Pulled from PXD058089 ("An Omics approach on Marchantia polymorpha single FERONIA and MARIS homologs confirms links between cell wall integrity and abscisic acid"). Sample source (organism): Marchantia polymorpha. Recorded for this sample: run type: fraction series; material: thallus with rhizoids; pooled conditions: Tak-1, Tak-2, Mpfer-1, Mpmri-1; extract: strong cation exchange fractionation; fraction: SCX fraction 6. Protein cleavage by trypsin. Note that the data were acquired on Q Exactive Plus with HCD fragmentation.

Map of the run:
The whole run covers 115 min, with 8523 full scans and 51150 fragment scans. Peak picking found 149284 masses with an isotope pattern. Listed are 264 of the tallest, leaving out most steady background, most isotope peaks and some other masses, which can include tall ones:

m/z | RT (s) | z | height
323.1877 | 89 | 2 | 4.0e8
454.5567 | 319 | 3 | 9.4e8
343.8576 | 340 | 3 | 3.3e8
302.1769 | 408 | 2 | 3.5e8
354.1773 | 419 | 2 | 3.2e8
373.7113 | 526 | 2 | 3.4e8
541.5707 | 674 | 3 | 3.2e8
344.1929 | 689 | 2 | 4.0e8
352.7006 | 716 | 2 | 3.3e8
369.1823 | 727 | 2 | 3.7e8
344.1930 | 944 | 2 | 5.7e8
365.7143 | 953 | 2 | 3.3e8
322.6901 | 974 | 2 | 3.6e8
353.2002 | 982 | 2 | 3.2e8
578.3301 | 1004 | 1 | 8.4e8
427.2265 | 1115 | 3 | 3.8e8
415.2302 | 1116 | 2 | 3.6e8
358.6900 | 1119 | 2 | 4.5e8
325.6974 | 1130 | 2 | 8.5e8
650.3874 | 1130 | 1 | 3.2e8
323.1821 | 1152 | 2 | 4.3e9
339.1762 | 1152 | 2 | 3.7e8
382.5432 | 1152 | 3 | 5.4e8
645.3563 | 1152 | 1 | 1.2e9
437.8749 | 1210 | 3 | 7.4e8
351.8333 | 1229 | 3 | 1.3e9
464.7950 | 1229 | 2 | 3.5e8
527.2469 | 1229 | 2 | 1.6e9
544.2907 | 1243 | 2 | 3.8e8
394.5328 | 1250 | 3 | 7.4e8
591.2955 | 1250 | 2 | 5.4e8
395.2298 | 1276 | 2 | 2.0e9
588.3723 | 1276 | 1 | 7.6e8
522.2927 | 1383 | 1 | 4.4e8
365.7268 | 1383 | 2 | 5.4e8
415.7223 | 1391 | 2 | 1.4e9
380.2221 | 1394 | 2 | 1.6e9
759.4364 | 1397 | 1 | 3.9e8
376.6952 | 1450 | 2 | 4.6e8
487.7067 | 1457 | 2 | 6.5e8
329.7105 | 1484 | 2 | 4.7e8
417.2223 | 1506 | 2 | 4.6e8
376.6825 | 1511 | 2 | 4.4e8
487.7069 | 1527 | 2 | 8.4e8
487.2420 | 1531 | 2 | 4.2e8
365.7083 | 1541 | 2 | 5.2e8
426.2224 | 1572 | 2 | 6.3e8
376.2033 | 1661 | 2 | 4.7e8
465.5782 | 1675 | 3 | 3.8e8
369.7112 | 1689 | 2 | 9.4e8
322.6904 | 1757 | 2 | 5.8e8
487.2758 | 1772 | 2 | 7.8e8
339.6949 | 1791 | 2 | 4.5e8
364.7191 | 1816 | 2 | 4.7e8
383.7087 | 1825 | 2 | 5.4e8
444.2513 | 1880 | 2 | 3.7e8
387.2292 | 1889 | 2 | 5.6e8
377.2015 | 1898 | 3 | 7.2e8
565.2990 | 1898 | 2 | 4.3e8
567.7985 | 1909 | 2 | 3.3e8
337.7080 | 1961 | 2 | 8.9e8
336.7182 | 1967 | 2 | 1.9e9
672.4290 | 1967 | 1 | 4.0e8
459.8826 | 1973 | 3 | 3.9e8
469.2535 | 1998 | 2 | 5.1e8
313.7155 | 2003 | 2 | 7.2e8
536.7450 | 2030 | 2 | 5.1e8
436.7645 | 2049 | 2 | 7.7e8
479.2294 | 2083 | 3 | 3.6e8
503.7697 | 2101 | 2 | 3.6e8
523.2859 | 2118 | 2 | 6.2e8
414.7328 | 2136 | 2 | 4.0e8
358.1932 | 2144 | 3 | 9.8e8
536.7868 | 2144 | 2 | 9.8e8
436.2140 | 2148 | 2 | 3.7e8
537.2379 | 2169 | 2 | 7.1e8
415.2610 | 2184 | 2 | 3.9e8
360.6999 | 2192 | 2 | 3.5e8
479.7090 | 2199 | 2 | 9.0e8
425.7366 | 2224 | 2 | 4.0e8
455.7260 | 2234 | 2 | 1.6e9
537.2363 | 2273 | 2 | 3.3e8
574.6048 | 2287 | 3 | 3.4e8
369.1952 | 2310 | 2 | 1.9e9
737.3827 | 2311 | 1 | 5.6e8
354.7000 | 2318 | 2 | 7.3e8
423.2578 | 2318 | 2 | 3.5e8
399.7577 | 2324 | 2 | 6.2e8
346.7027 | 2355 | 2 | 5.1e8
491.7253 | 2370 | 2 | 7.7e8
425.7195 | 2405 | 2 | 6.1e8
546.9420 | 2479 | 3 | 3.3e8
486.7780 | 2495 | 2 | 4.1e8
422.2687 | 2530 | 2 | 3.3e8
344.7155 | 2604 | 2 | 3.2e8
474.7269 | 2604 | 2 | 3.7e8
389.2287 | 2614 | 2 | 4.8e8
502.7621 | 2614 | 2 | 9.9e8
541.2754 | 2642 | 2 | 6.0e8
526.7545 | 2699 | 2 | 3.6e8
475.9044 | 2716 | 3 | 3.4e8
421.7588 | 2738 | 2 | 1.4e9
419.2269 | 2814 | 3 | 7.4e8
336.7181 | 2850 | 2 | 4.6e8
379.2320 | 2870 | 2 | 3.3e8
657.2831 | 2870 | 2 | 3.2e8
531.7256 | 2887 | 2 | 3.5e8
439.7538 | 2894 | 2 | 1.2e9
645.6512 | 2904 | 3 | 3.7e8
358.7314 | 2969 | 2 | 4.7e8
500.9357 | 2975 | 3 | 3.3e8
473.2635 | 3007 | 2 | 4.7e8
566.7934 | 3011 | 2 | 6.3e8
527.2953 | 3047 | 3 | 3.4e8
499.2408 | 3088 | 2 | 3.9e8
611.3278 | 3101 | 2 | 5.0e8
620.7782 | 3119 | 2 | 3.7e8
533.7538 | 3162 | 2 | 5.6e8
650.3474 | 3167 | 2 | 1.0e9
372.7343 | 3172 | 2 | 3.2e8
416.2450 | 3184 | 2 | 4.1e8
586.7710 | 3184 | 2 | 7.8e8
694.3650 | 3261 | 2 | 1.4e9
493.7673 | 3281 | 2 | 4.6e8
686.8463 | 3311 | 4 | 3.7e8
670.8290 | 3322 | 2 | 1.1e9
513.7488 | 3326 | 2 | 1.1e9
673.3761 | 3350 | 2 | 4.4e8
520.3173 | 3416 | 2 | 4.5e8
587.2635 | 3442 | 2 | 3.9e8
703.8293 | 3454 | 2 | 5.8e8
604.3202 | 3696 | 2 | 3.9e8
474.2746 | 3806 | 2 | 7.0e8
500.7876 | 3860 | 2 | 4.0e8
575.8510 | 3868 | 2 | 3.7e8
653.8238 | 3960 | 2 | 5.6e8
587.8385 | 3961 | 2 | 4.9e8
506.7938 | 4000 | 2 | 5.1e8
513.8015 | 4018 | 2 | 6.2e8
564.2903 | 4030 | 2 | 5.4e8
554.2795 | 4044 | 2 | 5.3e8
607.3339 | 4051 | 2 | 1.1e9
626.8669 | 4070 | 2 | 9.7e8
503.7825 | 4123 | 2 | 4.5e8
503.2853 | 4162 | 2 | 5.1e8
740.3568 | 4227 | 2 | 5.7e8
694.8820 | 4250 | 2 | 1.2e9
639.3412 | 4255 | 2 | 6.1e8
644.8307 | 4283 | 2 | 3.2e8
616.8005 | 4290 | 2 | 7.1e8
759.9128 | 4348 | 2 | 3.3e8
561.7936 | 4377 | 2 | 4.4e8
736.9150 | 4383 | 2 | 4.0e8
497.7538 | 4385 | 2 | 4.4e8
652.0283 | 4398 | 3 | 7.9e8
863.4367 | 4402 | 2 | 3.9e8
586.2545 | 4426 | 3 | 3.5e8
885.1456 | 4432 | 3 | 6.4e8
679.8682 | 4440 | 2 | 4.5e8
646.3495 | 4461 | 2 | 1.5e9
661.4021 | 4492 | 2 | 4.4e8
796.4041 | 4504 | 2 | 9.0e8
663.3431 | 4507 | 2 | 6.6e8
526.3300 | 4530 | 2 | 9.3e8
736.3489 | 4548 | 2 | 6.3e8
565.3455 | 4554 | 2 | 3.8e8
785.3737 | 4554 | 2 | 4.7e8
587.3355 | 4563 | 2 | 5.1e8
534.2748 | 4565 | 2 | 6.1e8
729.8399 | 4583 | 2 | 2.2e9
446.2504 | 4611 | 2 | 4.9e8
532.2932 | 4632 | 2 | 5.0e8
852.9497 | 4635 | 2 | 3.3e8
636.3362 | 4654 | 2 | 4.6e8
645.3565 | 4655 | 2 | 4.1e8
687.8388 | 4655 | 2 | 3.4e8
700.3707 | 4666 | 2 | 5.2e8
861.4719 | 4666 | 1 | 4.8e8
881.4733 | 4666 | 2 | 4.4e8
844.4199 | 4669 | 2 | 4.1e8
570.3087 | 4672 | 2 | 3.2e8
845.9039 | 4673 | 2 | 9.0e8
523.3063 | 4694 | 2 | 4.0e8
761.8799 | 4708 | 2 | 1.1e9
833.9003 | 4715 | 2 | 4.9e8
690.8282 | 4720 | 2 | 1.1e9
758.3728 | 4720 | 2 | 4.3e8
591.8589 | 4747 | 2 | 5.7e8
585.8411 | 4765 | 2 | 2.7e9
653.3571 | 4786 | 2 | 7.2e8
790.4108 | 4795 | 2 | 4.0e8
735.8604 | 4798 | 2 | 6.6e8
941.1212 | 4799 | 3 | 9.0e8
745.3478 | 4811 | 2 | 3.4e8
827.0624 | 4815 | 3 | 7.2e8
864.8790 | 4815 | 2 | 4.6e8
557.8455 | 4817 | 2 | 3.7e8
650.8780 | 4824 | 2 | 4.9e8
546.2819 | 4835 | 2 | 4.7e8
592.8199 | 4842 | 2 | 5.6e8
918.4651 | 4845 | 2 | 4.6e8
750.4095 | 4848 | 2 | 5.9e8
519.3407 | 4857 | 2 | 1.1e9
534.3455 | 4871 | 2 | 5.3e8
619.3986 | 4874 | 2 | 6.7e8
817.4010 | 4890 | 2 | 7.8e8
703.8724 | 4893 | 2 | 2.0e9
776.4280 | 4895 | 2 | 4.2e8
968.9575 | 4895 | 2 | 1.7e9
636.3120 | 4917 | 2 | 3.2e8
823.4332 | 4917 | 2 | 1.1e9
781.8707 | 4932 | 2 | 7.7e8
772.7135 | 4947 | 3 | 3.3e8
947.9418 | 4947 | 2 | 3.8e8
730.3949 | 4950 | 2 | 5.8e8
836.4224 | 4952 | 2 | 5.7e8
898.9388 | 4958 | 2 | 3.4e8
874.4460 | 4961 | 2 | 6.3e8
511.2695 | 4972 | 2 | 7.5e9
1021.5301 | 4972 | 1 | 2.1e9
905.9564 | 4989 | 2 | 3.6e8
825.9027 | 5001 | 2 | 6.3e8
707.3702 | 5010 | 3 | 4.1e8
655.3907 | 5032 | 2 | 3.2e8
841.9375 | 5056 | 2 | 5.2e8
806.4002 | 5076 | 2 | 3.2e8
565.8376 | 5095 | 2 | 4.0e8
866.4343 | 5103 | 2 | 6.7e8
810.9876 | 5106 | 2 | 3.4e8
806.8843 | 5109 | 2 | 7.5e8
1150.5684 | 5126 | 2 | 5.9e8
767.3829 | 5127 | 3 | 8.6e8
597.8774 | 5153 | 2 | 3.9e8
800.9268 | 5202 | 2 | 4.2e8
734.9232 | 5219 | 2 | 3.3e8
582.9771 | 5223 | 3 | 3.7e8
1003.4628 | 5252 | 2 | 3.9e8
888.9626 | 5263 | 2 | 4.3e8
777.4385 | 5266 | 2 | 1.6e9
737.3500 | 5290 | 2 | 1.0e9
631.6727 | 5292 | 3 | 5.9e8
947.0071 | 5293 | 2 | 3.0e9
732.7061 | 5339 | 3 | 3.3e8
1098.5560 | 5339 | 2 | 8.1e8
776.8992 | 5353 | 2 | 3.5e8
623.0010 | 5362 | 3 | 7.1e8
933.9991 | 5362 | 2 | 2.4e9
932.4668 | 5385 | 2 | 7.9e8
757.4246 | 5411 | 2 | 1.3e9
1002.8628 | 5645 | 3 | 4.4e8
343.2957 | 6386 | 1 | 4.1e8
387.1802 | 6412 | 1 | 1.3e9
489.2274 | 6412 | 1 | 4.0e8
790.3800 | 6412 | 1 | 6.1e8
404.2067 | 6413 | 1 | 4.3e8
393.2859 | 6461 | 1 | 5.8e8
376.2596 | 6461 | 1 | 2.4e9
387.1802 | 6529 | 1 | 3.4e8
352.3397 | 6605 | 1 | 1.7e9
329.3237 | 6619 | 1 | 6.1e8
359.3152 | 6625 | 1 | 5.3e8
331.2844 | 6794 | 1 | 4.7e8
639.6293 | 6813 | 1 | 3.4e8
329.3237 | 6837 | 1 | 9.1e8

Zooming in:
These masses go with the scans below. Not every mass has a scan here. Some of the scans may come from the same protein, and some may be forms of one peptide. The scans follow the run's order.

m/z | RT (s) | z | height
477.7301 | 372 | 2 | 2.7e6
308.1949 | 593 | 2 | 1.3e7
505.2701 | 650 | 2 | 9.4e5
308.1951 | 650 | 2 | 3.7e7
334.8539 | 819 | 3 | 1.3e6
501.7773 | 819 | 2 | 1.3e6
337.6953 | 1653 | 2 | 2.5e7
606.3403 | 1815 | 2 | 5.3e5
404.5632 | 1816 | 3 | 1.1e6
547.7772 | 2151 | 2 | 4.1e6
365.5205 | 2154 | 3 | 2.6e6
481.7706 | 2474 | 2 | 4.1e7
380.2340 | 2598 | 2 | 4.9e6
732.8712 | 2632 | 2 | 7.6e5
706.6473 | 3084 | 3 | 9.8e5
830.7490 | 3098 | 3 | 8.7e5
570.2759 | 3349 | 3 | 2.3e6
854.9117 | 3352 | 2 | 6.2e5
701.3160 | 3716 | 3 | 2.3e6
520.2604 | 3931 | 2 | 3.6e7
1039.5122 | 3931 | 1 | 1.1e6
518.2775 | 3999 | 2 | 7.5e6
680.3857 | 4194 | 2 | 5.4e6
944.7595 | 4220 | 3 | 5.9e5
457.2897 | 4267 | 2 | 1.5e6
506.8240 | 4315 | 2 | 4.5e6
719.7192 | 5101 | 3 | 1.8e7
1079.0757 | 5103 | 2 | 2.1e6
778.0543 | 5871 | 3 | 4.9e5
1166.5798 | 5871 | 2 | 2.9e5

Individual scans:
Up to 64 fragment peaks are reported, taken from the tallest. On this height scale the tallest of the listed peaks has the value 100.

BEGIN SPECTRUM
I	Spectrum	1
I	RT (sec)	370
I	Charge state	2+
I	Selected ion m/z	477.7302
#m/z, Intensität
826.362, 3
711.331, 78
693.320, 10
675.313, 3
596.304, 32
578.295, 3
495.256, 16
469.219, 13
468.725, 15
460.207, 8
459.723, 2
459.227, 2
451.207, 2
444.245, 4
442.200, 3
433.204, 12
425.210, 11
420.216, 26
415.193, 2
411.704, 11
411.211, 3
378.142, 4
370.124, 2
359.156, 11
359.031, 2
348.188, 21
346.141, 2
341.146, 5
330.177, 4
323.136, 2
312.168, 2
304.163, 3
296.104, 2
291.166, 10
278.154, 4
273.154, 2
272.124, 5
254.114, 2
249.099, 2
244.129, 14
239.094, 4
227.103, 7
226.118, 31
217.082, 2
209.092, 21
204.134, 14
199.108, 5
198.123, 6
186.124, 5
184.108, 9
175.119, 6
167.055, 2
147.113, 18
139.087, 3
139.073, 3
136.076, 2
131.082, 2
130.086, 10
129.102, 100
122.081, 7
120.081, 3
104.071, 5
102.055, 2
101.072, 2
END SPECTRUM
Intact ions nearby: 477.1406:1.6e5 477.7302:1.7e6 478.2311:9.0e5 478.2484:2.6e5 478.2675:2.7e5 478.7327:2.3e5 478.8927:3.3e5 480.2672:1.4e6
Candidate peptides:
1. DKDTFGSGK | very strong
Annotated peaks:
120.081 → immonium F
129.102 → y1-H2O
130.086 → y1-NH3
147.113 → y1
186.124 → y2-H2O
204.134 → y2
217.082 → internal DT
226.118 → b2-H2O
227.103 → b2-NH3
244.129 → b2
273.154 → y3-H2O
291.166 → y3
330.177 → y4-H2O
341.146 → b3-H2O
348.188 → y4
359.156 → b3
411.211 → y8-H2O 2+
411.704 → y8-NH3 2+
420.216 → y8 2+
460.207 → b4
468.725 → precursor-H2O 2+
469.219 → precursor-NH3 2+
495.256 → y5
578.295 → y6-H2O
596.304 → y6
693.320 → y7-H2O
711.331 → y7

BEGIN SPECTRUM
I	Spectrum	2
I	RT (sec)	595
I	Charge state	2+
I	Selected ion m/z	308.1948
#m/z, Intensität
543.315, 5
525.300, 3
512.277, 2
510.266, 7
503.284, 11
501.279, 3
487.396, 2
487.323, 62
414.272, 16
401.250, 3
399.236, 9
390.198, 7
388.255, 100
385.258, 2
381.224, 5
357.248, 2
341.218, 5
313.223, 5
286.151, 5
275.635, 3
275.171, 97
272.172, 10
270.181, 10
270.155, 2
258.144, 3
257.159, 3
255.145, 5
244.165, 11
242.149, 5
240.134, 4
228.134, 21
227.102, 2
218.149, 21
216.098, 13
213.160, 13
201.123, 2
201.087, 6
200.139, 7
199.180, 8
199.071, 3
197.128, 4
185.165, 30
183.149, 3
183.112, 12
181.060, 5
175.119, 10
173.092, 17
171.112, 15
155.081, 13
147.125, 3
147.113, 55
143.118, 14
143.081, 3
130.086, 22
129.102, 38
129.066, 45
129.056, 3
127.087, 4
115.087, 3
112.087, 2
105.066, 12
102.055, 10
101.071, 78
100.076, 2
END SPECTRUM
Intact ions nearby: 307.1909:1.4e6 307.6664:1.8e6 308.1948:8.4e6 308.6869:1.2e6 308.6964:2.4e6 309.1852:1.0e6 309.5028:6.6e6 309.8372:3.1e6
Candidate peptides:
1. GAVLGAK | weak
2. GAVIGAK | weak
Leucine and isoleucine cannot be told apart here.
Annotated peaks under the best match:
101.071 → a2
129.066 → b2
129.102 → y1-H2O
130.086 → y1-NH3
143.118 → internal AV-CO
147.113 → y1
171.112 → internal AV
185.165 → internal VL-CO
200.139 → a3
201.123 → y2-NH3
213.160 → internal VL
218.149 → y2
228.134 → b3
242.149 → internal LGA
244.165 → y5 2+
257.159 → y3-H2O
258.144 → y3-NH3
270.181 → internal VLG
275.171 → y3
313.223 → a4
341.218 → b4
388.255 → y4
487.323 → y5

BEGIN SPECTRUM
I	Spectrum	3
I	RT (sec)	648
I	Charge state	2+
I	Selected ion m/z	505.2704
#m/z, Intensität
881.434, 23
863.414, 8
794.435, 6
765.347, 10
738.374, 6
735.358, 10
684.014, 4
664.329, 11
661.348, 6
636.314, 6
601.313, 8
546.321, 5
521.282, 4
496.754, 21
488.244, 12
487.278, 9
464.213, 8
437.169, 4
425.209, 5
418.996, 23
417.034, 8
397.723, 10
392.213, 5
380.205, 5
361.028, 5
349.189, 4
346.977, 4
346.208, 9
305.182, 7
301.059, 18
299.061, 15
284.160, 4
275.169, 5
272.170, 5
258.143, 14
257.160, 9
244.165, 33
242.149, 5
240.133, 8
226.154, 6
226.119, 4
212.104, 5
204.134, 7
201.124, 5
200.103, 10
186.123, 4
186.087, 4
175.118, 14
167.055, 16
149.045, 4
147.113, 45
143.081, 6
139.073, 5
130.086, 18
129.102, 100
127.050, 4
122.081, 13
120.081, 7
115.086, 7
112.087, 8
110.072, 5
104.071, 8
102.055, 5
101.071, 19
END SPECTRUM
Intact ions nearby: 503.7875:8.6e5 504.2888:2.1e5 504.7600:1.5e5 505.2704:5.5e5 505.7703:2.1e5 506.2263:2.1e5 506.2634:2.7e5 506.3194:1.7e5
Candidate peptides:
1. KGYDTVAQK | very strong
Annotated peaks:
101.071 → immonium Q
129.102 → y1-H2O
130.086 → y1-NH3
147.113 → y1
186.123 → b2
257.160 → y2-H2O
258.143 → y2-NH3
275.169 → y2
346.208 → y3
349.189 → b3
437.169 → internal GYDT
464.213 → b4
496.754 → precursor-NH3 2+
546.321 → y5
661.348 → y6
664.329 → b6
735.358 → b7
863.414 → b8
881.434 → y8

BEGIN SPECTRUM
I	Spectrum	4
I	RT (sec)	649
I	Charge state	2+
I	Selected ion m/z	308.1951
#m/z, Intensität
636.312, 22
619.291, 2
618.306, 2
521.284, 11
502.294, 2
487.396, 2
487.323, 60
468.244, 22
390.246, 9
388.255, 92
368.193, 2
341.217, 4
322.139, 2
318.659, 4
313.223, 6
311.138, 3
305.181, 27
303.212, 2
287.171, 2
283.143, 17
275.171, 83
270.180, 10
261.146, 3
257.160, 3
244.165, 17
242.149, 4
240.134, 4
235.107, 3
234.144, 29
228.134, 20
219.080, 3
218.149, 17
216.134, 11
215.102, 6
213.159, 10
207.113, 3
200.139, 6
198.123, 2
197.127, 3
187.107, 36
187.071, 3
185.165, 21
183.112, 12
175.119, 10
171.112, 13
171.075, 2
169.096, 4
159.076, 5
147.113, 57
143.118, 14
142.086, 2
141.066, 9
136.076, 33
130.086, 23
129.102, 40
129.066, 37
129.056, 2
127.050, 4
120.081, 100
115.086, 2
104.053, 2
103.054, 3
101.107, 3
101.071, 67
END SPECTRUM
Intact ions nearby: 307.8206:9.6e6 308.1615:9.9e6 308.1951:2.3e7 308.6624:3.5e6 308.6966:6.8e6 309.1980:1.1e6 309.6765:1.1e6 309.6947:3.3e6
Candidate peptides:
1. GAVLGAK | weak
2. GAVIGAK | weak
Leucine and isoleucine cannot be told apart here.
Annotated peaks under the best match:
101.071 → a2
101.107 → immonium K
129.066 → b2
129.102 → y1-H2O
130.086 → y1-NH3
143.118 → internal AV-CO
147.113 → y1
171.112 → internal AV
185.165 → internal VL-CO
200.139 → a3
213.159 → internal VL
218.149 → y2
228.134 → b3
242.149 → internal LGA
244.165 → y5 2+
257.160 → y3-H2O
270.180 → internal VLG
275.171 → y3
313.223 → a4
341.217 → b4
388.255 → y4
487.323 → y5

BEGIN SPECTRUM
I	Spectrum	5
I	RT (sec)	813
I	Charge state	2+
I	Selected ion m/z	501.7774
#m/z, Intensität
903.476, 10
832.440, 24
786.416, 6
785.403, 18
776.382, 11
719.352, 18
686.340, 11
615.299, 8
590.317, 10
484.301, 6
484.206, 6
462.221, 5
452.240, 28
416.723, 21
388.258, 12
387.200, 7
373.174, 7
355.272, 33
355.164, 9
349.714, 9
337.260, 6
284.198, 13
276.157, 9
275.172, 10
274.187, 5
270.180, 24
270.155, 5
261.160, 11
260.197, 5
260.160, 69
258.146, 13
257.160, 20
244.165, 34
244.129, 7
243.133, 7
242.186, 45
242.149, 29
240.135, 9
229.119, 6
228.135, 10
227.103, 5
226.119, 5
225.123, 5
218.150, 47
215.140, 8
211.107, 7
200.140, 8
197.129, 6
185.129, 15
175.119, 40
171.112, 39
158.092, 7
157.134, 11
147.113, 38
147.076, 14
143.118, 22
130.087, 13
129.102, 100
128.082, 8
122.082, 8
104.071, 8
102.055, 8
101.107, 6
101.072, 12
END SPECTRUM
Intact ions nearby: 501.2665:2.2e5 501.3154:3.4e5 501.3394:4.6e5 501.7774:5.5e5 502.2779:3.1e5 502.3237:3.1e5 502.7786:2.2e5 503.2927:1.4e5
Candidate peptides:
1. VALEKEDAK | very strong
Annotated peaks:
101.107 → immonium K
102.055 → immonium E
129.102 → y1-H2O
130.087 → y1-NH3
143.118 → a2
147.113 → y1
171.112 → b2
200.140 → y2-H2O
218.150 → y2
284.198 → b3
373.174 → internal KED
416.723 → y7 2+
452.240 → y8 2+
462.221 → y4
590.317 → y5
719.352 → y6
785.403 → b7
832.440 → y7
903.476 → y8

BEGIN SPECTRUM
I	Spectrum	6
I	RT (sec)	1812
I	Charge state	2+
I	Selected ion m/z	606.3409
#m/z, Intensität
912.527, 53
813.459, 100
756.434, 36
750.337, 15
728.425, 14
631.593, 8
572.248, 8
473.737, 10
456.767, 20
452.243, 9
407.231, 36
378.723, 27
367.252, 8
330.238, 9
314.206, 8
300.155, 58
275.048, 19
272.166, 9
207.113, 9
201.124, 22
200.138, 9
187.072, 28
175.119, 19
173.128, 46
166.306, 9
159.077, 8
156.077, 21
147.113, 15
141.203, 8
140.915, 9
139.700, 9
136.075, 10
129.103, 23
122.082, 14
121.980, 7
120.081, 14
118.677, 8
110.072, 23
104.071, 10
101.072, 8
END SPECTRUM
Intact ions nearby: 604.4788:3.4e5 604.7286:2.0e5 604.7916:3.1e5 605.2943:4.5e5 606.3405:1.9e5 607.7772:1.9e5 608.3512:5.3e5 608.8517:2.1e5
Candidate peptides:
1. DAIVGPSTAKPR | strong
Annotated peaks:
159.077 → a2
175.119 → y1
187.072 → b2
200.138 → internal AK
272.166 → y2
300.155 → b3
378.723 → y7 2+
407.231 → y8 2+
456.767 → y9 2+
756.434 → y7
813.459 → y8
912.527 → y9

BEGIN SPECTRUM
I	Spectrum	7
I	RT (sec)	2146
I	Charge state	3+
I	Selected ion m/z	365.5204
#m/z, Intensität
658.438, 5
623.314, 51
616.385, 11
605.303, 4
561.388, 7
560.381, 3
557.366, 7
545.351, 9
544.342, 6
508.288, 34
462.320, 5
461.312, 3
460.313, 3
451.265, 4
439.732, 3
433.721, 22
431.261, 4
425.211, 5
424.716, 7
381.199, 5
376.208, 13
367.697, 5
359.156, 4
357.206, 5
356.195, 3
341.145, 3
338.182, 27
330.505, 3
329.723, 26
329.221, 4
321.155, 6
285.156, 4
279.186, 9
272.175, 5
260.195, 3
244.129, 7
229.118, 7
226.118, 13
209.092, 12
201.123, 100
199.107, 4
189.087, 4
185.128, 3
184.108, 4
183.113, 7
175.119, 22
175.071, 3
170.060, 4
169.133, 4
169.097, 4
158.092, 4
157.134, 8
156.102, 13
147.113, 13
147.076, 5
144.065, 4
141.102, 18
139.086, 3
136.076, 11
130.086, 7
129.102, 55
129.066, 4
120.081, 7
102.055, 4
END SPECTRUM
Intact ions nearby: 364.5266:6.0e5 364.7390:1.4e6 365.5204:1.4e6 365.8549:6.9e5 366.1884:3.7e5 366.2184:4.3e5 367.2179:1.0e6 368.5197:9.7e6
Candidate peptides:
1. DIDKDGLYR | very strong
Annotated peaks:
136.076 → immonium Y
158.092 → y1-NH3
175.119 → y1
201.123 → a2
229.118 → b2
244.129 → internal DK
321.155 → y2-NH3
338.182 → y2
359.156 → internal DKD
367.697 → y6-NH3 2+
376.208 → y6 2+
424.716 → y7-H2O 2+
425.211 → y7-NH3 2+
433.721 → y7 2+
451.265 → y3
508.288 → y4
605.303 → y5-H2O
623.314 → y5

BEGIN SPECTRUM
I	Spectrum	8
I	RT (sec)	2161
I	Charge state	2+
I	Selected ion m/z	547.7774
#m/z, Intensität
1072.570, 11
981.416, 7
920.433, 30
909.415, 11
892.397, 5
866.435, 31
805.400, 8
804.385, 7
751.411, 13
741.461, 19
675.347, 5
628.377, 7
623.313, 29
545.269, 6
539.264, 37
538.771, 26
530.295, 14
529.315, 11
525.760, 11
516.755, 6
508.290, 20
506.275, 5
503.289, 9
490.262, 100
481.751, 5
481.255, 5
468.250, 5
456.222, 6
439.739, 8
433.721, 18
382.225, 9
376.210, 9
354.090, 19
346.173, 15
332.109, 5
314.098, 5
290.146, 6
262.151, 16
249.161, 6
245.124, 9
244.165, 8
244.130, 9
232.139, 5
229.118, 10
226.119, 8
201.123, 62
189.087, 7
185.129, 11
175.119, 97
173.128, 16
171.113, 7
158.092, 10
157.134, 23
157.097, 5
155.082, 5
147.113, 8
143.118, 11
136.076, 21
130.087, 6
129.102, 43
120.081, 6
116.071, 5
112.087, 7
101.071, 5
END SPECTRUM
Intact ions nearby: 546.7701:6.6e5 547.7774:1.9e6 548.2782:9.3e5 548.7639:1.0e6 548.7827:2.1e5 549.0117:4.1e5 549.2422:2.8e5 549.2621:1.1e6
Same neutral mass as scan 7, in a different charge state and at about the same time. Recurring here: that scan's b2, y1, y4, y5, y6 2+ and y7 2+.
Candidate peptides:
1. DIDKDGLYR | very strong
Annotated peaks:
112.087 → immonium R-NH3
136.076 → immonium Y
143.118 → internal GL-CO
158.092 → y1-NH3
171.113 → internal GL
175.119 → y1
201.123 → a2
229.118 → b2
244.130 → internal DK
376.210 → y6 2+
433.721 → y7 2+
481.255 → y8-H2O 2+
481.751 → y8-NH3 2+
490.262 → y8 2+
508.290 → y4
538.771 → precursor-H2O 2+
539.264 → precursor-NH3 2+
623.313 → y5
751.411 → y6
866.435 → y7
920.433 → b8

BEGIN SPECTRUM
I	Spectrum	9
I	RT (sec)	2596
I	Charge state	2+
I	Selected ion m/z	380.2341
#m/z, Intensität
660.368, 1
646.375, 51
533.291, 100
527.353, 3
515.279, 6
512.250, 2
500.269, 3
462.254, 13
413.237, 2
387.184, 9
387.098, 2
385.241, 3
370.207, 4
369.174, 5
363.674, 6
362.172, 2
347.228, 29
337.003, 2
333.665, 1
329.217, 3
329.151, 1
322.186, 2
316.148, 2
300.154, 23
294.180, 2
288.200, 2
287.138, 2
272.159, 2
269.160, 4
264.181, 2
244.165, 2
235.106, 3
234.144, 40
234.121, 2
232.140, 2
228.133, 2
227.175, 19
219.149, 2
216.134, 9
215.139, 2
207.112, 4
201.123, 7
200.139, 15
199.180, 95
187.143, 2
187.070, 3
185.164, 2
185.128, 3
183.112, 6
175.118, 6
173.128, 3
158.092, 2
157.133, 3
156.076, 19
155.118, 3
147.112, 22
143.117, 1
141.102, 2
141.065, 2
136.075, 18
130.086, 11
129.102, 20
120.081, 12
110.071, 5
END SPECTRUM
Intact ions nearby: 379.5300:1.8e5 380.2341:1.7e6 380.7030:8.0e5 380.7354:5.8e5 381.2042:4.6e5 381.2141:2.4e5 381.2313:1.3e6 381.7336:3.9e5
Candidate peptides:
1. LLADLSK | very strong
Annotated peaks:
129.102 → y1-H2O
130.086 → y1-NH3
147.112 → y1
157.133 → internal LA-CO
173.128 → internal LS-CO
183.112 → internal LS-H2O
185.128 → internal LA
187.070 → internal AD
199.180 → a2
201.123 → internal LS
216.134 → y2-H2O
227.175 → b2
234.144 → y2
300.154 → internal LAD
316.148 → internal DLS
329.217 → y3-H2O
347.228 → y3
385.241 → a4
387.184 → internal ADLS
413.237 → b4
462.254 → y4
515.279 → y5-H2O
533.291 → y5
646.375 → y6

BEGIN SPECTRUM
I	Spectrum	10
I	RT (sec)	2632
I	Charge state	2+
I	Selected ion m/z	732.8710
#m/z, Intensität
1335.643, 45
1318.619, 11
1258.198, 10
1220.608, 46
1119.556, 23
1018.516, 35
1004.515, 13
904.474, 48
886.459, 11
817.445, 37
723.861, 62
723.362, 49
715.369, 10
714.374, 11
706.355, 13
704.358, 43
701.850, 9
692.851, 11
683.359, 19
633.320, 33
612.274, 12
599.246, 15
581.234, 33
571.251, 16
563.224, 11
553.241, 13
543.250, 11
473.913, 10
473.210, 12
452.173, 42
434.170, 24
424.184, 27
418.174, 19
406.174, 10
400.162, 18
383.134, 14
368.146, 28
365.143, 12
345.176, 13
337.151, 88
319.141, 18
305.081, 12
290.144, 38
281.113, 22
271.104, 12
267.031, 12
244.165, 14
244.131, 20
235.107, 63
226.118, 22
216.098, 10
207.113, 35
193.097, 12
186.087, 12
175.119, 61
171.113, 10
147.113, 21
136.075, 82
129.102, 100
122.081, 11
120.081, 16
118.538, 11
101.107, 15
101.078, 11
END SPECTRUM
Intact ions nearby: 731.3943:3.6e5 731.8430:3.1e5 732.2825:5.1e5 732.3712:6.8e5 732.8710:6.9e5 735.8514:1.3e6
Candidate peptides:
1. KDTTNSLATLEDR isolated at M+1 | very strong
Annotated peaks:
101.107 → a1
175.119 → y1
226.118 → b2-H2O
244.131 → b2
290.144 → y2
345.176 → b3
633.320 → y5
704.358 → y6
723.362 → precursor-H2O 2+
723.861 → precursor-NH3 2+
817.445 → y7
886.459 → y8-H2O
904.474 → y8
1018.516 → y9
1119.556 → y10
1220.608 → y11
1318.619 → y12-NH3
1335.643 → y12

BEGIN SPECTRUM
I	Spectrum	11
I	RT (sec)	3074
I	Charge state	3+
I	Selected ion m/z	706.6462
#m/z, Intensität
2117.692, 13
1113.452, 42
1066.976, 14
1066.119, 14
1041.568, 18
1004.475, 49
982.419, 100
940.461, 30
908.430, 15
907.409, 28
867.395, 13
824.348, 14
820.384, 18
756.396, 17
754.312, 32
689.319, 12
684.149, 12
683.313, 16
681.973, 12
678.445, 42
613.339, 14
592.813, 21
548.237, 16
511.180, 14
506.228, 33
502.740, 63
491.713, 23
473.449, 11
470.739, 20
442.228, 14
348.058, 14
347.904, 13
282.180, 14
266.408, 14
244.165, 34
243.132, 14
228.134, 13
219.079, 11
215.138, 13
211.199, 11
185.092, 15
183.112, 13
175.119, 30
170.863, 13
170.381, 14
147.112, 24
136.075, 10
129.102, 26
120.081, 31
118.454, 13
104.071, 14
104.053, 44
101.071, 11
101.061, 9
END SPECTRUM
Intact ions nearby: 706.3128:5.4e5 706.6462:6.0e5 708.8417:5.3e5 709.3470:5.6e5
Candidate peptides:
1. SGDGGHGSVLDMPSSSM[+15.9949]GPTPK isolated at M+1 | strong
Annotated peaks:
104.053 → immonium M
129.102 → y1-H2O
147.112 → y1
185.092 → internal PS
244.165 → y2
470.739 → y10-CH4SO 2+
491.713 → b11 2+
502.740 → y10 2+
511.180 → b6
548.237 → b12-H2O 2+
754.312 → b9
820.384 → y8
867.395 → b10
907.409 → y9
982.419 → b11
1004.475 → y10
1113.452 → b12

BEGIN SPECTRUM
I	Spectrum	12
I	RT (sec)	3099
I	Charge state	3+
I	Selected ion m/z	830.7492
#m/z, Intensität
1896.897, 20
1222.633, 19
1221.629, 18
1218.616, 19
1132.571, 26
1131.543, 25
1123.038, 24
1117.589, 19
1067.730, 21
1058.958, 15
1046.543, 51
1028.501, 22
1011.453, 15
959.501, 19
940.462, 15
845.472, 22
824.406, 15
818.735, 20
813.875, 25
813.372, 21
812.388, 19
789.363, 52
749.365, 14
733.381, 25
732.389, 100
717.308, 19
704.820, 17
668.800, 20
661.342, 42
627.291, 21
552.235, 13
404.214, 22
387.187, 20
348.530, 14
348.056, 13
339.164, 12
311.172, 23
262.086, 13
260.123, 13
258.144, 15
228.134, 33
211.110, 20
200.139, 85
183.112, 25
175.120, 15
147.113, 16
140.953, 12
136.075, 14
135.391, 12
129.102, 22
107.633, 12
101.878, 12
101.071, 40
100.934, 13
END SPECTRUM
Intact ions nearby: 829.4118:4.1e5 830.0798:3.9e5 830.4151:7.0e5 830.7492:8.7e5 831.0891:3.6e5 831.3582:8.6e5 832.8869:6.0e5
Candidate peptides:
1. QVGAEKSEQAQNTASNIAGTVQEK isolated at M+2 | strong
Annotated peaks:
101.071 → a1
129.102 → y1-H2O
147.113 → y1
200.139 → a2
211.110 → b2-NH3
228.134 → b2
258.144 → y2-H2O
260.123 → internal TAS
339.164 → b4-NH3
387.187 → y3-NH3
404.214 → y3
627.291 → b12-NH3 2+
732.389 → y7
813.372 → b16-H2O 2+
813.875 → b16-NH3 2+
824.406 → precursor-NH3 3+
845.472 → y8
1028.501 → b10
1046.543 → y10
1117.589 → y11

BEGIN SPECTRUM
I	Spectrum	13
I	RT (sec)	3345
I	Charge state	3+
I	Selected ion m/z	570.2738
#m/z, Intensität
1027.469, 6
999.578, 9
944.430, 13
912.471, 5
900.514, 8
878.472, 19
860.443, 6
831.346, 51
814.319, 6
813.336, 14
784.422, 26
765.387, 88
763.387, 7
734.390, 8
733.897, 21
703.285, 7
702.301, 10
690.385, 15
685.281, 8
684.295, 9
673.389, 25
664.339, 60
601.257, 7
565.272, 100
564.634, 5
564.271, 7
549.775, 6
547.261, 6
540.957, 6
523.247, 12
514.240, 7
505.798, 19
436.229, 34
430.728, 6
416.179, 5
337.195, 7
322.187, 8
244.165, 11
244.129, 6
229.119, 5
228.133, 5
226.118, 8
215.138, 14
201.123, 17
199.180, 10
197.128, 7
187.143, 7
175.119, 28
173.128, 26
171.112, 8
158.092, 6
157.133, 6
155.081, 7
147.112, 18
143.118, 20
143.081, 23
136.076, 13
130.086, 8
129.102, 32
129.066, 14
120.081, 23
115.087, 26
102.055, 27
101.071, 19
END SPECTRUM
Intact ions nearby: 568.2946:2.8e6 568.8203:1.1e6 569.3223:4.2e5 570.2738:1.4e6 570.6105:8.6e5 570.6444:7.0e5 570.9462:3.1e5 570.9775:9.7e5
Candidate peptides:
1. GANKDDTELTVENFR | very strong
Annotated peaks:
101.071 → a2
102.055 → immonium E
120.081 → immonium F
129.066 → b2
158.092 → y1-NH3
173.128 → internal TV-CO
175.119 → y1
187.143 → internal LT-CO
197.128 → internal LT-H2O
201.123 → internal TV
215.138 → internal LT
229.119 → internal VE
322.187 → y2
416.179 → b8 2+
436.229 → y3
514.240 → b10-H2O 2+
523.247 → b10 2+
547.261 → y4-H2O
564.271 → precursor-H2O 3+
565.272 → y4
601.257 → b6
664.339 → y5
684.295 → b7-H2O
685.281 → b7-NH3
702.301 → b7
765.387 → y6
813.336 → b8-H2O
814.319 → b8-NH3
831.346 → b8
878.472 → y7
944.430 → b9
1027.469 → b10-H2O
Likely interfering peptide: AATSSGVHVQVPAASSLK [z=3] - b2 143.081, y1 147.112, b3 244.129, y7 673.389, y9 900.514, y10 999.578

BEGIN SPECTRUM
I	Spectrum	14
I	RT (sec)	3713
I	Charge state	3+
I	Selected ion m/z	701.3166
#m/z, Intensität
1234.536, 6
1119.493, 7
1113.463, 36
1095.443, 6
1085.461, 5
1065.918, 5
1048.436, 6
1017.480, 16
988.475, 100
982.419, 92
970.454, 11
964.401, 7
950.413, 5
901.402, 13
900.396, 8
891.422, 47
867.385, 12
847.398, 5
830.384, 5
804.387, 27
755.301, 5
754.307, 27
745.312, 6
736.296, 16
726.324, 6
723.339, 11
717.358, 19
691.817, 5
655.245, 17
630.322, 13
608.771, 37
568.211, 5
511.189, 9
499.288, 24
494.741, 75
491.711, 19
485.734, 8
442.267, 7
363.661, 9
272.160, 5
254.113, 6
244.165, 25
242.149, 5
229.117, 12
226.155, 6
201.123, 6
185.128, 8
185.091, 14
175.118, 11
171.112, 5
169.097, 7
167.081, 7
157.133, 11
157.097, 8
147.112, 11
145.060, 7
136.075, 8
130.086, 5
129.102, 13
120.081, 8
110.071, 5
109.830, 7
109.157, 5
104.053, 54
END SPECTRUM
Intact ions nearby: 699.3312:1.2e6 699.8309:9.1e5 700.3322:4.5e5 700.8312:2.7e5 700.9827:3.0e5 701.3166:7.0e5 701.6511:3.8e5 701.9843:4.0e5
Candidate peptides:
1. SGDGGHGSVLDMPSSSMGPTPK isolated at M+1 | very strong
Annotated peaks:
104.053 → immonium M
110.071 → immonium H
129.102 → y1-H2O
130.086 → y1-NH3
145.060 → b2
147.112 → y1
157.097 → internal PS-CO
167.081 → internal PS-H2O
185.091 → internal PS
201.123 → internal LD-CO
226.155 → y2-H2O
229.117 → internal LD
244.165 → y2
442.267 → y4
485.734 → y10-H2O 2+
491.711 → b11 2+
494.741 → y10 2+
499.288 → y5
511.189 → b6
568.211 → b7
608.771 → y12-H2O 2+
630.322 → y6
655.245 → b8
717.358 → y7
736.296 → b16 2+
754.307 → b9
804.387 → y8
867.385 → b10
891.422 → y9
964.401 → b11-H2O
970.454 → y10-H2O
982.419 → b11
988.475 → y10
1085.461 → a12
1095.443 → b12-H2O
1113.463 → b12
1234.536 → y12

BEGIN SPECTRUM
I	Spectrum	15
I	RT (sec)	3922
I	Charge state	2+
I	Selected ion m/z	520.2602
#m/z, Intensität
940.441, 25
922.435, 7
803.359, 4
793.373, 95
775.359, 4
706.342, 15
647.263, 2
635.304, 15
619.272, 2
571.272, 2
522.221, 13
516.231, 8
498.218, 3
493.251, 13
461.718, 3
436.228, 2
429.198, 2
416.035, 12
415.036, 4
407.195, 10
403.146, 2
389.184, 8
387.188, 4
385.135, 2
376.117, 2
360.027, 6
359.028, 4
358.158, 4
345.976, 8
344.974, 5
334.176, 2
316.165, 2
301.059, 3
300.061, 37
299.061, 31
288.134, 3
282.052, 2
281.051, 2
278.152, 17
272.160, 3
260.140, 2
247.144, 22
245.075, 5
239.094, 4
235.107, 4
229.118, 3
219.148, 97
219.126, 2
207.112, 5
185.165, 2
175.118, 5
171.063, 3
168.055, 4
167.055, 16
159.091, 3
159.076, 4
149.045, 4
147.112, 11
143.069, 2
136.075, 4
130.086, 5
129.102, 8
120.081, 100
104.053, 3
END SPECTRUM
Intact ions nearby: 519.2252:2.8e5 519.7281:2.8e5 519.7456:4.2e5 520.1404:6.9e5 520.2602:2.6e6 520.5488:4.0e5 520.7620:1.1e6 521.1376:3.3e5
Candidate peptides:
1. VFSALDEMK | very strong
Annotated peaks:
104.053 → immonium M
120.081 → immonium F
129.102 → y1-H2O
130.086 → y1-NH3
147.112 → y1
159.076 → internal SA
207.112 → internal FS-CO
219.148 → a2
229.118 → internal LD
235.107 → internal FS
245.075 → internal DE
247.144 → b2
260.140 → y2-H2O
272.160 → internal SAL
278.152 → y2
316.165 → b3-H2O
334.176 → b3
358.158 → internal LDE
376.117 → internal DEM
387.188 → internal SALD
389.184 → y3-H2O
407.195 → y3
429.198 → internal ALDE
461.718 → y8-H2O 2+
522.221 → y4
635.304 → y5
706.342 → y6
775.359 → y7-H2O
793.373 → y7
922.435 → y8-H2O
940.441 → y8

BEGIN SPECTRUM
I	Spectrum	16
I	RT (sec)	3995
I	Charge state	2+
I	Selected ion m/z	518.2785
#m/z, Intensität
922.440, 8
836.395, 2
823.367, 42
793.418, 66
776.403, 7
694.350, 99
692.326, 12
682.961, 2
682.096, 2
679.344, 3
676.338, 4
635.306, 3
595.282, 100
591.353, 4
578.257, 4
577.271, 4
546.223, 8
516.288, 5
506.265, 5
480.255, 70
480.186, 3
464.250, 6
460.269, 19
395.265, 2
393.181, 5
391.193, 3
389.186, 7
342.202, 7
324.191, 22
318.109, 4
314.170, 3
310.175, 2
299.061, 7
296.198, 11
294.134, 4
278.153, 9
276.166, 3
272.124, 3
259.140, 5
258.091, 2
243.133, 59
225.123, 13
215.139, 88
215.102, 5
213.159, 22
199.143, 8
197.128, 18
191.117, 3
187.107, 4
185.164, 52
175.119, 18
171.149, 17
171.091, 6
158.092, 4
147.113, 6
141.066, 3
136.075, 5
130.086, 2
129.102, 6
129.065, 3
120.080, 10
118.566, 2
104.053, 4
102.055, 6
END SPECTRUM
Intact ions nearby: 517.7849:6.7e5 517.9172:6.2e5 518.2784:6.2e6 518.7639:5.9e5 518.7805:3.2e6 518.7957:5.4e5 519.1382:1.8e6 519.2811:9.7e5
Candidate peptides:
1. ELVVDGFTR | very strong
Annotated peaks:
102.055 → a1
120.080 → immonium F
158.092 → y1-NH3
171.149 → internal VV-CO
175.119 → y1
185.164 → internal LV-CO
187.107 → internal VD-CO
199.143 → internal VV
213.159 → internal LV
215.102 → internal VD
215.139 → a2
225.123 → b2-H2O
243.133 → b2
259.140 → y2-NH3
272.124 → internal VDG
276.166 → y2
314.170 → internal VVD
324.191 → b3-H2O
342.202 → b3
480.255 → y4
577.271 → y5-H2O
578.257 → y5-NH3
595.282 → y5
676.338 → y6-H2O
694.350 → y6
793.418 → y7

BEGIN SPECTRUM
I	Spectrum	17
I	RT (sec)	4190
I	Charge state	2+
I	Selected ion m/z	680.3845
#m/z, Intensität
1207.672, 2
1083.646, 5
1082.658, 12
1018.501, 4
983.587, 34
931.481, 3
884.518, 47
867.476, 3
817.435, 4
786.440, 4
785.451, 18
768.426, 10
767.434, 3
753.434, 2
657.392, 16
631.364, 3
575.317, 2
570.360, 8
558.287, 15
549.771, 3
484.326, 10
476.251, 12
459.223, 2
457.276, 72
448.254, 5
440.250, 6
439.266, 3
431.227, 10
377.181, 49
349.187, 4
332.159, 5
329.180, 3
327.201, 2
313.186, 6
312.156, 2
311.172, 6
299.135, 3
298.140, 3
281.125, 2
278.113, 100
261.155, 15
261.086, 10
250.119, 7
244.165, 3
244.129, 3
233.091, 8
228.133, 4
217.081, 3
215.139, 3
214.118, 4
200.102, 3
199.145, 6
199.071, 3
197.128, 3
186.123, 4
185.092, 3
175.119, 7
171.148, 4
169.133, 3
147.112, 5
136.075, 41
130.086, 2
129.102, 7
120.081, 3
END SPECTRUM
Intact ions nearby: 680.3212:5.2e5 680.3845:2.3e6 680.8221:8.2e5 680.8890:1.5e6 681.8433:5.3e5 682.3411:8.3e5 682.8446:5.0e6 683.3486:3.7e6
Candidate peptides:
1. YNVVVQSLPVNK | very strong
Annotated peaks:
129.102 → y1-H2O
130.086 → y1-NH3
136.075 → immonium Y
147.112 → y1
169.133 → internal PV-CO
171.148 → internal VV-CO
186.123 → internal NV-CO
197.128 → internal PV
199.145 → internal VV
214.118 → internal NV
228.133 → internal VQ
244.129 → y2-NH3
250.119 → a2
261.086 → b2-NH3
261.155 → y2
278.113 → b2
311.172 → internal PVN
313.186 → internal NVV
327.201 → internal VVQ
329.180 → internal QSL
349.187 → a3
377.181 → b3
439.266 → y4-H2O
440.250 → y4-NH3
448.254 → a4
457.276 → y4
459.223 → b4-NH3
476.251 → b4
558.287 → b5-NH3
570.360 → y5
575.317 → b5
657.392 → y6
767.434 → y7-H2O
768.426 → y7-NH3
785.451 → y7
884.518 → y8
983.587 → y9
1082.658 → y10

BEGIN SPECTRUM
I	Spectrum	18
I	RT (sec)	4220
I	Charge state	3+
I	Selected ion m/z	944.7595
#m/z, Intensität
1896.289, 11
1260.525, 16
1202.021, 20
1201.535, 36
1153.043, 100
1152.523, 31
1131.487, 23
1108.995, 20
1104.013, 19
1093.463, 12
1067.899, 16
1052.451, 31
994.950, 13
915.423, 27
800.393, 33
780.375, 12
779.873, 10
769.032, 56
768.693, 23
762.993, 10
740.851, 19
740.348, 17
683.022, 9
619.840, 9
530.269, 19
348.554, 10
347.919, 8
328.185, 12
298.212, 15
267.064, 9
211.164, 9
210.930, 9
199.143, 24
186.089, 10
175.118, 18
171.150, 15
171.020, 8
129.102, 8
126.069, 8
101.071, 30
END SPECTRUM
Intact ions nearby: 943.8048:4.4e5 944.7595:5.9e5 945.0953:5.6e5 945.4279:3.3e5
Candidate peptides:
1. SSQQGQLDEWDGKLESEN[+0.9840]GGGVGPGSGR | strong
Annotated peaks:
101.071 → immonium Q
175.118 → y1
530.269 → y6
779.873 → y17 2+
780.375 → y17 2+ 13C
800.393 → y10
915.423 → y11
994.950 → y20 2+
1052.451 → y21 2+
1093.463 → b21-H2O 2+
1108.995 → y22 2+
1131.487 → y13
1201.535 → y24 2+
1260.525 → y14

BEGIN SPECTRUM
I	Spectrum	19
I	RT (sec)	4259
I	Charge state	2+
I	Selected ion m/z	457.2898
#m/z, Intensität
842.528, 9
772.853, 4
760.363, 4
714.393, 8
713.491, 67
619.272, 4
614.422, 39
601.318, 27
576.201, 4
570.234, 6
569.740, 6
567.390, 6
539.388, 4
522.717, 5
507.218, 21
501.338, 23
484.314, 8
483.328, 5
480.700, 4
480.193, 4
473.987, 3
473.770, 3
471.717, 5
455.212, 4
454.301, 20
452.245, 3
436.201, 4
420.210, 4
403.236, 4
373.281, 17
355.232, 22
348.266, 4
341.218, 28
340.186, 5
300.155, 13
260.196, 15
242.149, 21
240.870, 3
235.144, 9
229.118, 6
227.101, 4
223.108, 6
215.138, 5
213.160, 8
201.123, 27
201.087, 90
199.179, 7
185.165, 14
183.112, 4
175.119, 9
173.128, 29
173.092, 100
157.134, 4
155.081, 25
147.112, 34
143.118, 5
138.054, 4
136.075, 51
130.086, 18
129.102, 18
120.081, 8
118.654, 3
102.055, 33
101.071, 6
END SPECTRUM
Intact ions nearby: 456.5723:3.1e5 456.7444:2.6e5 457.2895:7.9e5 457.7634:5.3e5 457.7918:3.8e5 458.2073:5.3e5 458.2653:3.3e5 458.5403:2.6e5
Candidate peptides:
1. AEVLQLIK | very strong
Annotated peaks:
101.071 → immonium Q
102.055 → immonium E
129.102 → y1-H2O
130.086 → y1-NH3
147.112 → y1
173.092 → a2
185.165 → internal VL-CO
201.087 → b2
201.123 → internal EV-CO
213.160 → internal VL
229.118 → internal EV
242.149 → internal LQ
260.196 → y2
300.155 → b3
341.218 → internal VLQ
355.232 → internal LQL
373.281 → y3
454.301 → internal VLQL
483.328 → y4-H2O
484.314 → y4-NH3
501.338 → y4
614.422 → y5
713.491 → y6
842.528 → y7

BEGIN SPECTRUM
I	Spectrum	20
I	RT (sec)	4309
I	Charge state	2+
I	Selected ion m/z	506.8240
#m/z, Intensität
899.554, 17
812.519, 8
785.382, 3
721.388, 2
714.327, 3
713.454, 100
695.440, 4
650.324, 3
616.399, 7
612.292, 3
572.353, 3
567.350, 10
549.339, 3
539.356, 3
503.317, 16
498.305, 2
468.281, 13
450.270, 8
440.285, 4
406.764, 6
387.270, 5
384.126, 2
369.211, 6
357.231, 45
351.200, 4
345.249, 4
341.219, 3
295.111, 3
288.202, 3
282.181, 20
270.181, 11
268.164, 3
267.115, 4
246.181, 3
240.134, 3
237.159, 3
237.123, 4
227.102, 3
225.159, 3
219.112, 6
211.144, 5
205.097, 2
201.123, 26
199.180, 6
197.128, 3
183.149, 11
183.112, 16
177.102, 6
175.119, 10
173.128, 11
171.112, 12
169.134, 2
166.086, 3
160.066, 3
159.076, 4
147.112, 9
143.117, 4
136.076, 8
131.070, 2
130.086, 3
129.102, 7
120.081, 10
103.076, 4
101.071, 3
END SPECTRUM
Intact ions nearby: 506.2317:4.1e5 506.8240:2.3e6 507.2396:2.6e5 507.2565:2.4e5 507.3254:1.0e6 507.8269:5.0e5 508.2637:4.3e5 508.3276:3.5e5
Candidate peptides:
1. ISVPIGTVVK | very strong
Annotated peaks:
129.102 → y1-H2O
130.086 → y1-NH3
143.117 → internal IG-CO
147.112 → y1
159.076 → internal GT
169.134 → internal VP-CO
171.112 → internal IG
173.128 → a2
183.112 → b2-H2O
183.149 → internal PI-CO
197.128 → internal VP
201.123 → b2
211.144 → internal PI
246.181 → y2
268.164 → internal PIG
282.181 → b3-H2O
345.249 → y3
357.231 → y7 2+
369.211 → internal PIGT
406.764 → y8 2+
468.281 → internal PIGTV
498.305 → precursor-NH3 2+
503.317 → y5
539.356 → a6
549.339 → b6-H2O
567.350 → b6
616.399 → y6
695.440 → y7-H2O
713.454 → y7
812.519 → y8
899.554 → y9

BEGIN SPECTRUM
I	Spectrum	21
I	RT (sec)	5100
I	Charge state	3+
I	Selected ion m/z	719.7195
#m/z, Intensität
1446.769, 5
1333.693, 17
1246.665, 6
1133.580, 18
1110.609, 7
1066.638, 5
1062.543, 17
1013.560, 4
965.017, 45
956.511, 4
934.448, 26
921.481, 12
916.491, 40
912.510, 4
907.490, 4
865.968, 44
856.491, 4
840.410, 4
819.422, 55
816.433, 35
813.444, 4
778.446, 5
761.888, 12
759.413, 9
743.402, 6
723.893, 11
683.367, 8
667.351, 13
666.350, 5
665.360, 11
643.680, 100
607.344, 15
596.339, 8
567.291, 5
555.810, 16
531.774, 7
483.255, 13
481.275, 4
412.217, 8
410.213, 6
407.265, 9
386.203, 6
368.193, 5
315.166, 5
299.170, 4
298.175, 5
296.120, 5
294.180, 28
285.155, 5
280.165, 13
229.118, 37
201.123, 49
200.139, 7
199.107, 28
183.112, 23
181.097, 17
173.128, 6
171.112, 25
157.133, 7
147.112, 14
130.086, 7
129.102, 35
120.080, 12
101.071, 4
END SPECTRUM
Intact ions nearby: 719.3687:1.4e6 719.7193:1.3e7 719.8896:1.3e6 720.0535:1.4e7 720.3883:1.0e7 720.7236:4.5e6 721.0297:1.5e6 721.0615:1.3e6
Candidate peptides:
1. LDPTVNALSIAKDPDAEIFK | very strong
Annotated peaks:
120.080 → immonium F
129.102 → y1-H2O
130.086 → y1-NH3
147.112 → y1
171.112 → internal PT-CO
181.097 → internal PT-H2O
199.107 → internal PT
200.139 → internal AK
201.123 → a2
229.118 → b2
285.155 → internal VNA
294.180 → y2
298.175 → a3
299.170 → internal NAL
315.166 → internal TVN
386.203 → internal TVNA
407.265 → y3
410.213 → y7 2+
412.217 → internal PTVN
483.255 → internal PTVNA
531.774 → y9 2+
567.291 → y10 2+
596.339 → internal PTVNAL
607.344 → y5
643.680 → y18 3+
667.351 → y12 2+
723.893 → y13 2+
759.413 → y14 2+
816.433 → y15 2+
819.422 → y7
865.968 → y16 2+
907.490 → y17-H2O 2+
916.491 → y17 2+
934.448 → y8
956.511 → y18-NH3 2+
965.017 → y18 2+
1062.543 → y9
1133.580 → y10
1246.665 → y11
1333.693 → y12
1446.769 → y13

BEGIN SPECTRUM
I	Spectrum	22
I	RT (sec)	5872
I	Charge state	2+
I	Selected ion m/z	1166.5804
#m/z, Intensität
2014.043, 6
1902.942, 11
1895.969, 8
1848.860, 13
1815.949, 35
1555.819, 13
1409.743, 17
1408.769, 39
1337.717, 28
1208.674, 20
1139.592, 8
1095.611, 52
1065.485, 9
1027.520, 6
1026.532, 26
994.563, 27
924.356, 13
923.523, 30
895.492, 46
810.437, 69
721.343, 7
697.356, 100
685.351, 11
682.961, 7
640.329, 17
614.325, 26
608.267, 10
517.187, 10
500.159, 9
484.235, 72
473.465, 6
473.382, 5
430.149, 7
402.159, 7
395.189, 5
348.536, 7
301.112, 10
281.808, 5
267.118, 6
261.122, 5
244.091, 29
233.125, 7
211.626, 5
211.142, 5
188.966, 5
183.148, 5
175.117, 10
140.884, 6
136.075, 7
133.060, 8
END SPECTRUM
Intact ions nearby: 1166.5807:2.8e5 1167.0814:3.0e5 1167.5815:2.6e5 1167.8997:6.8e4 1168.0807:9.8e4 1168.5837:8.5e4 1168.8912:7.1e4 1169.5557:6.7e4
Candidate peptides:
1. DQGESPYFAELTAIIGRPPEAA | very strong
Annotated peaks:
136.075 → immonium Y
233.125 → internal PY-CO
244.091 → b2
261.122 → internal PY
301.112 → b3
395.189 → internal PPEA
402.159 → a4
430.149 → b4
484.235 → y5
500.159 → b5-NH3
517.187 → b5
608.267 → internal PYFAE
640.329 → y6
697.356 → y7
810.437 → y8
923.523 → y9
924.356 → b8
994.563 → y10
1095.611 → y11
1208.674 → y12
1337.717 → y13
1408.769 → y14
1555.819 → y15
1815.949 → y17
1848.860 → b17
1902.942 → y18
2014.043 → y19-H2O

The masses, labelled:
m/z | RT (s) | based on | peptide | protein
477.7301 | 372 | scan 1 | DKDTFGSGK | Myb-like domain-containing protein (A0A176VSF2)
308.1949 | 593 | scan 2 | GAVLGAK (only a guess) | Uncharacterized protein (A0A176WDA2), if the peptide is right
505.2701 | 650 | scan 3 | KGYDTVAQK | Uncharacterized protein (A0A176WDA2)
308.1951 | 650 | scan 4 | GAVLGAK (only a guess) | Uncharacterized protein (A0A176WDA2), if the peptide is right
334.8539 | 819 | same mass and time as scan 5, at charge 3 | VALEKEDAK | GTP-binding protein OBGC2 (A0A176VLD5)
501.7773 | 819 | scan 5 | VALEKEDAK | GTP-binding protein OBGC2 (A0A176VLD5)
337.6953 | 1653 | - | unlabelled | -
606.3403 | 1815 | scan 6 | DAIVGPSTAKPR | Uncharacterized protein (A0A176WDA2)
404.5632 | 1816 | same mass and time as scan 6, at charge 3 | DAIVGPSTAKPR | Uncharacterized protein (A0A176WDA2)
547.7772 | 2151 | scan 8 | DIDKDGLYR | Myb-like domain-containing protein (A0A176VSF2)
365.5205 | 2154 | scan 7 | DIDKDGLYR | Myb-like domain-containing protein (A0A176VSF2)
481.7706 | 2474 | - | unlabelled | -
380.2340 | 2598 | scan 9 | LLADLSK | GTP-binding protein OBGC2 (A0A176VLD5)
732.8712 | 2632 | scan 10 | KDTTNSLATLEDR isolated at M+1 | GTP-binding protein OBGC2 (A0A176VLD5)
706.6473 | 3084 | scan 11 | SGDGGHGSVLDMPSSSM[+15.9949]GPTPK isolated at M+1 | GTP-binding protein OBGC2 (A0A176VLD5)
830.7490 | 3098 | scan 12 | QVGAEKSEQAQNTASNIAGTVQEK isolated at M+2 | Uncharacterized protein (A0A176WDA2)
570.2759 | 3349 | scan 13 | GANKDDTELTVENFR | GTP-binding protein OBGC2 (A0A176VLD5)
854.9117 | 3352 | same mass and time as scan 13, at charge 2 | GANKDDTELTVENFR | GTP-binding protein OBGC2 (A0A176VLD5)
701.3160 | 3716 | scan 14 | SGDGGHGSVLDMPSSSMGPTPK isolated at M+1 | GTP-binding protein OBGC2 (A0A176VLD5)
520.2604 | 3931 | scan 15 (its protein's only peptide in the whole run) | VFSALDEMK | Small ribosomal subunit protein bS20c (A0A176W485) (rests on one peptide)
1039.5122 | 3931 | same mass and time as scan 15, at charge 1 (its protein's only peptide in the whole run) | VFSALDEMK | Small ribosomal subunit protein bS20c (A0A176W485) (rests on one peptide)
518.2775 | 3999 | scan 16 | ELVVDGFTR | Myb-like domain-containing protein (A0A176VSF2)
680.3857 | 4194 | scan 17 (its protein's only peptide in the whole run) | YNVVVQSLPVNK | Uncharacterized protein (A0A176WR04) (rests on one peptide)
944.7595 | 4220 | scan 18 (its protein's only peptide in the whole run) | SSQQGQLDEWDGKLESEN[+0.9840]GGGVGPGSGR | alpha,alpha-trehalose-phosphate synthase (UDP-forming) (A0AAF6BSI6) (rests on one peptide)
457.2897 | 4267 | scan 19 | AEVLQLIK | Myb-like domain-containing protein (A0A176VSF2)
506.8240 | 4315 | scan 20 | ISVPIGTVVK | GTP-binding protein OBGC2 (A0A176VLD5)
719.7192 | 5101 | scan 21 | LDPTVNALSIAKDPDAEIFK | J domain-containing protein (A0A176W3W5)
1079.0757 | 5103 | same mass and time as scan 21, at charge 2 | LDPTVNALSIAKDPDAEIFK | J domain-containing protein (A0A176W3W5)
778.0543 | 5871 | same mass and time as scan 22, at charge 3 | DQGESPYFAELTAIIGRPPEAA | Myb-like domain-containing protein (A0A176VSF2)
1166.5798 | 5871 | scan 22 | DQGESPYFAELTAIIGRPPEAA | Myb-like domain-containing protein (A0A176VSF2)

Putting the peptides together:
- Scans 1, 7, 8, 16, 19 and 22: 5 peptides of Myb-like domain-containing protein (AXG93_2717s1050, A0A176VSF2). These scans cover residues 383-391, 405-422, 564-571 and 629-650 of its 650 residues.
- Scans 3, 6 and 12: 3 peptides of Uncharacterized protein (AXG93_1502s1510, A0A176WDA2). These scans cover residues 44-67, 194-202 and 365-376 of its 377 residues. Scans 2 and 4 may belong here too.
- Scans 5, 9, 10, 11, 13, 14 and 20: 6 peptides of GTP-binding protein OBGC2 (AXG93_3873s1340, A0A176VLD5). These scans cover residues 105-126, 216-225, 232-238, 459-471, 492-506 and 531-539 of its 563 residues.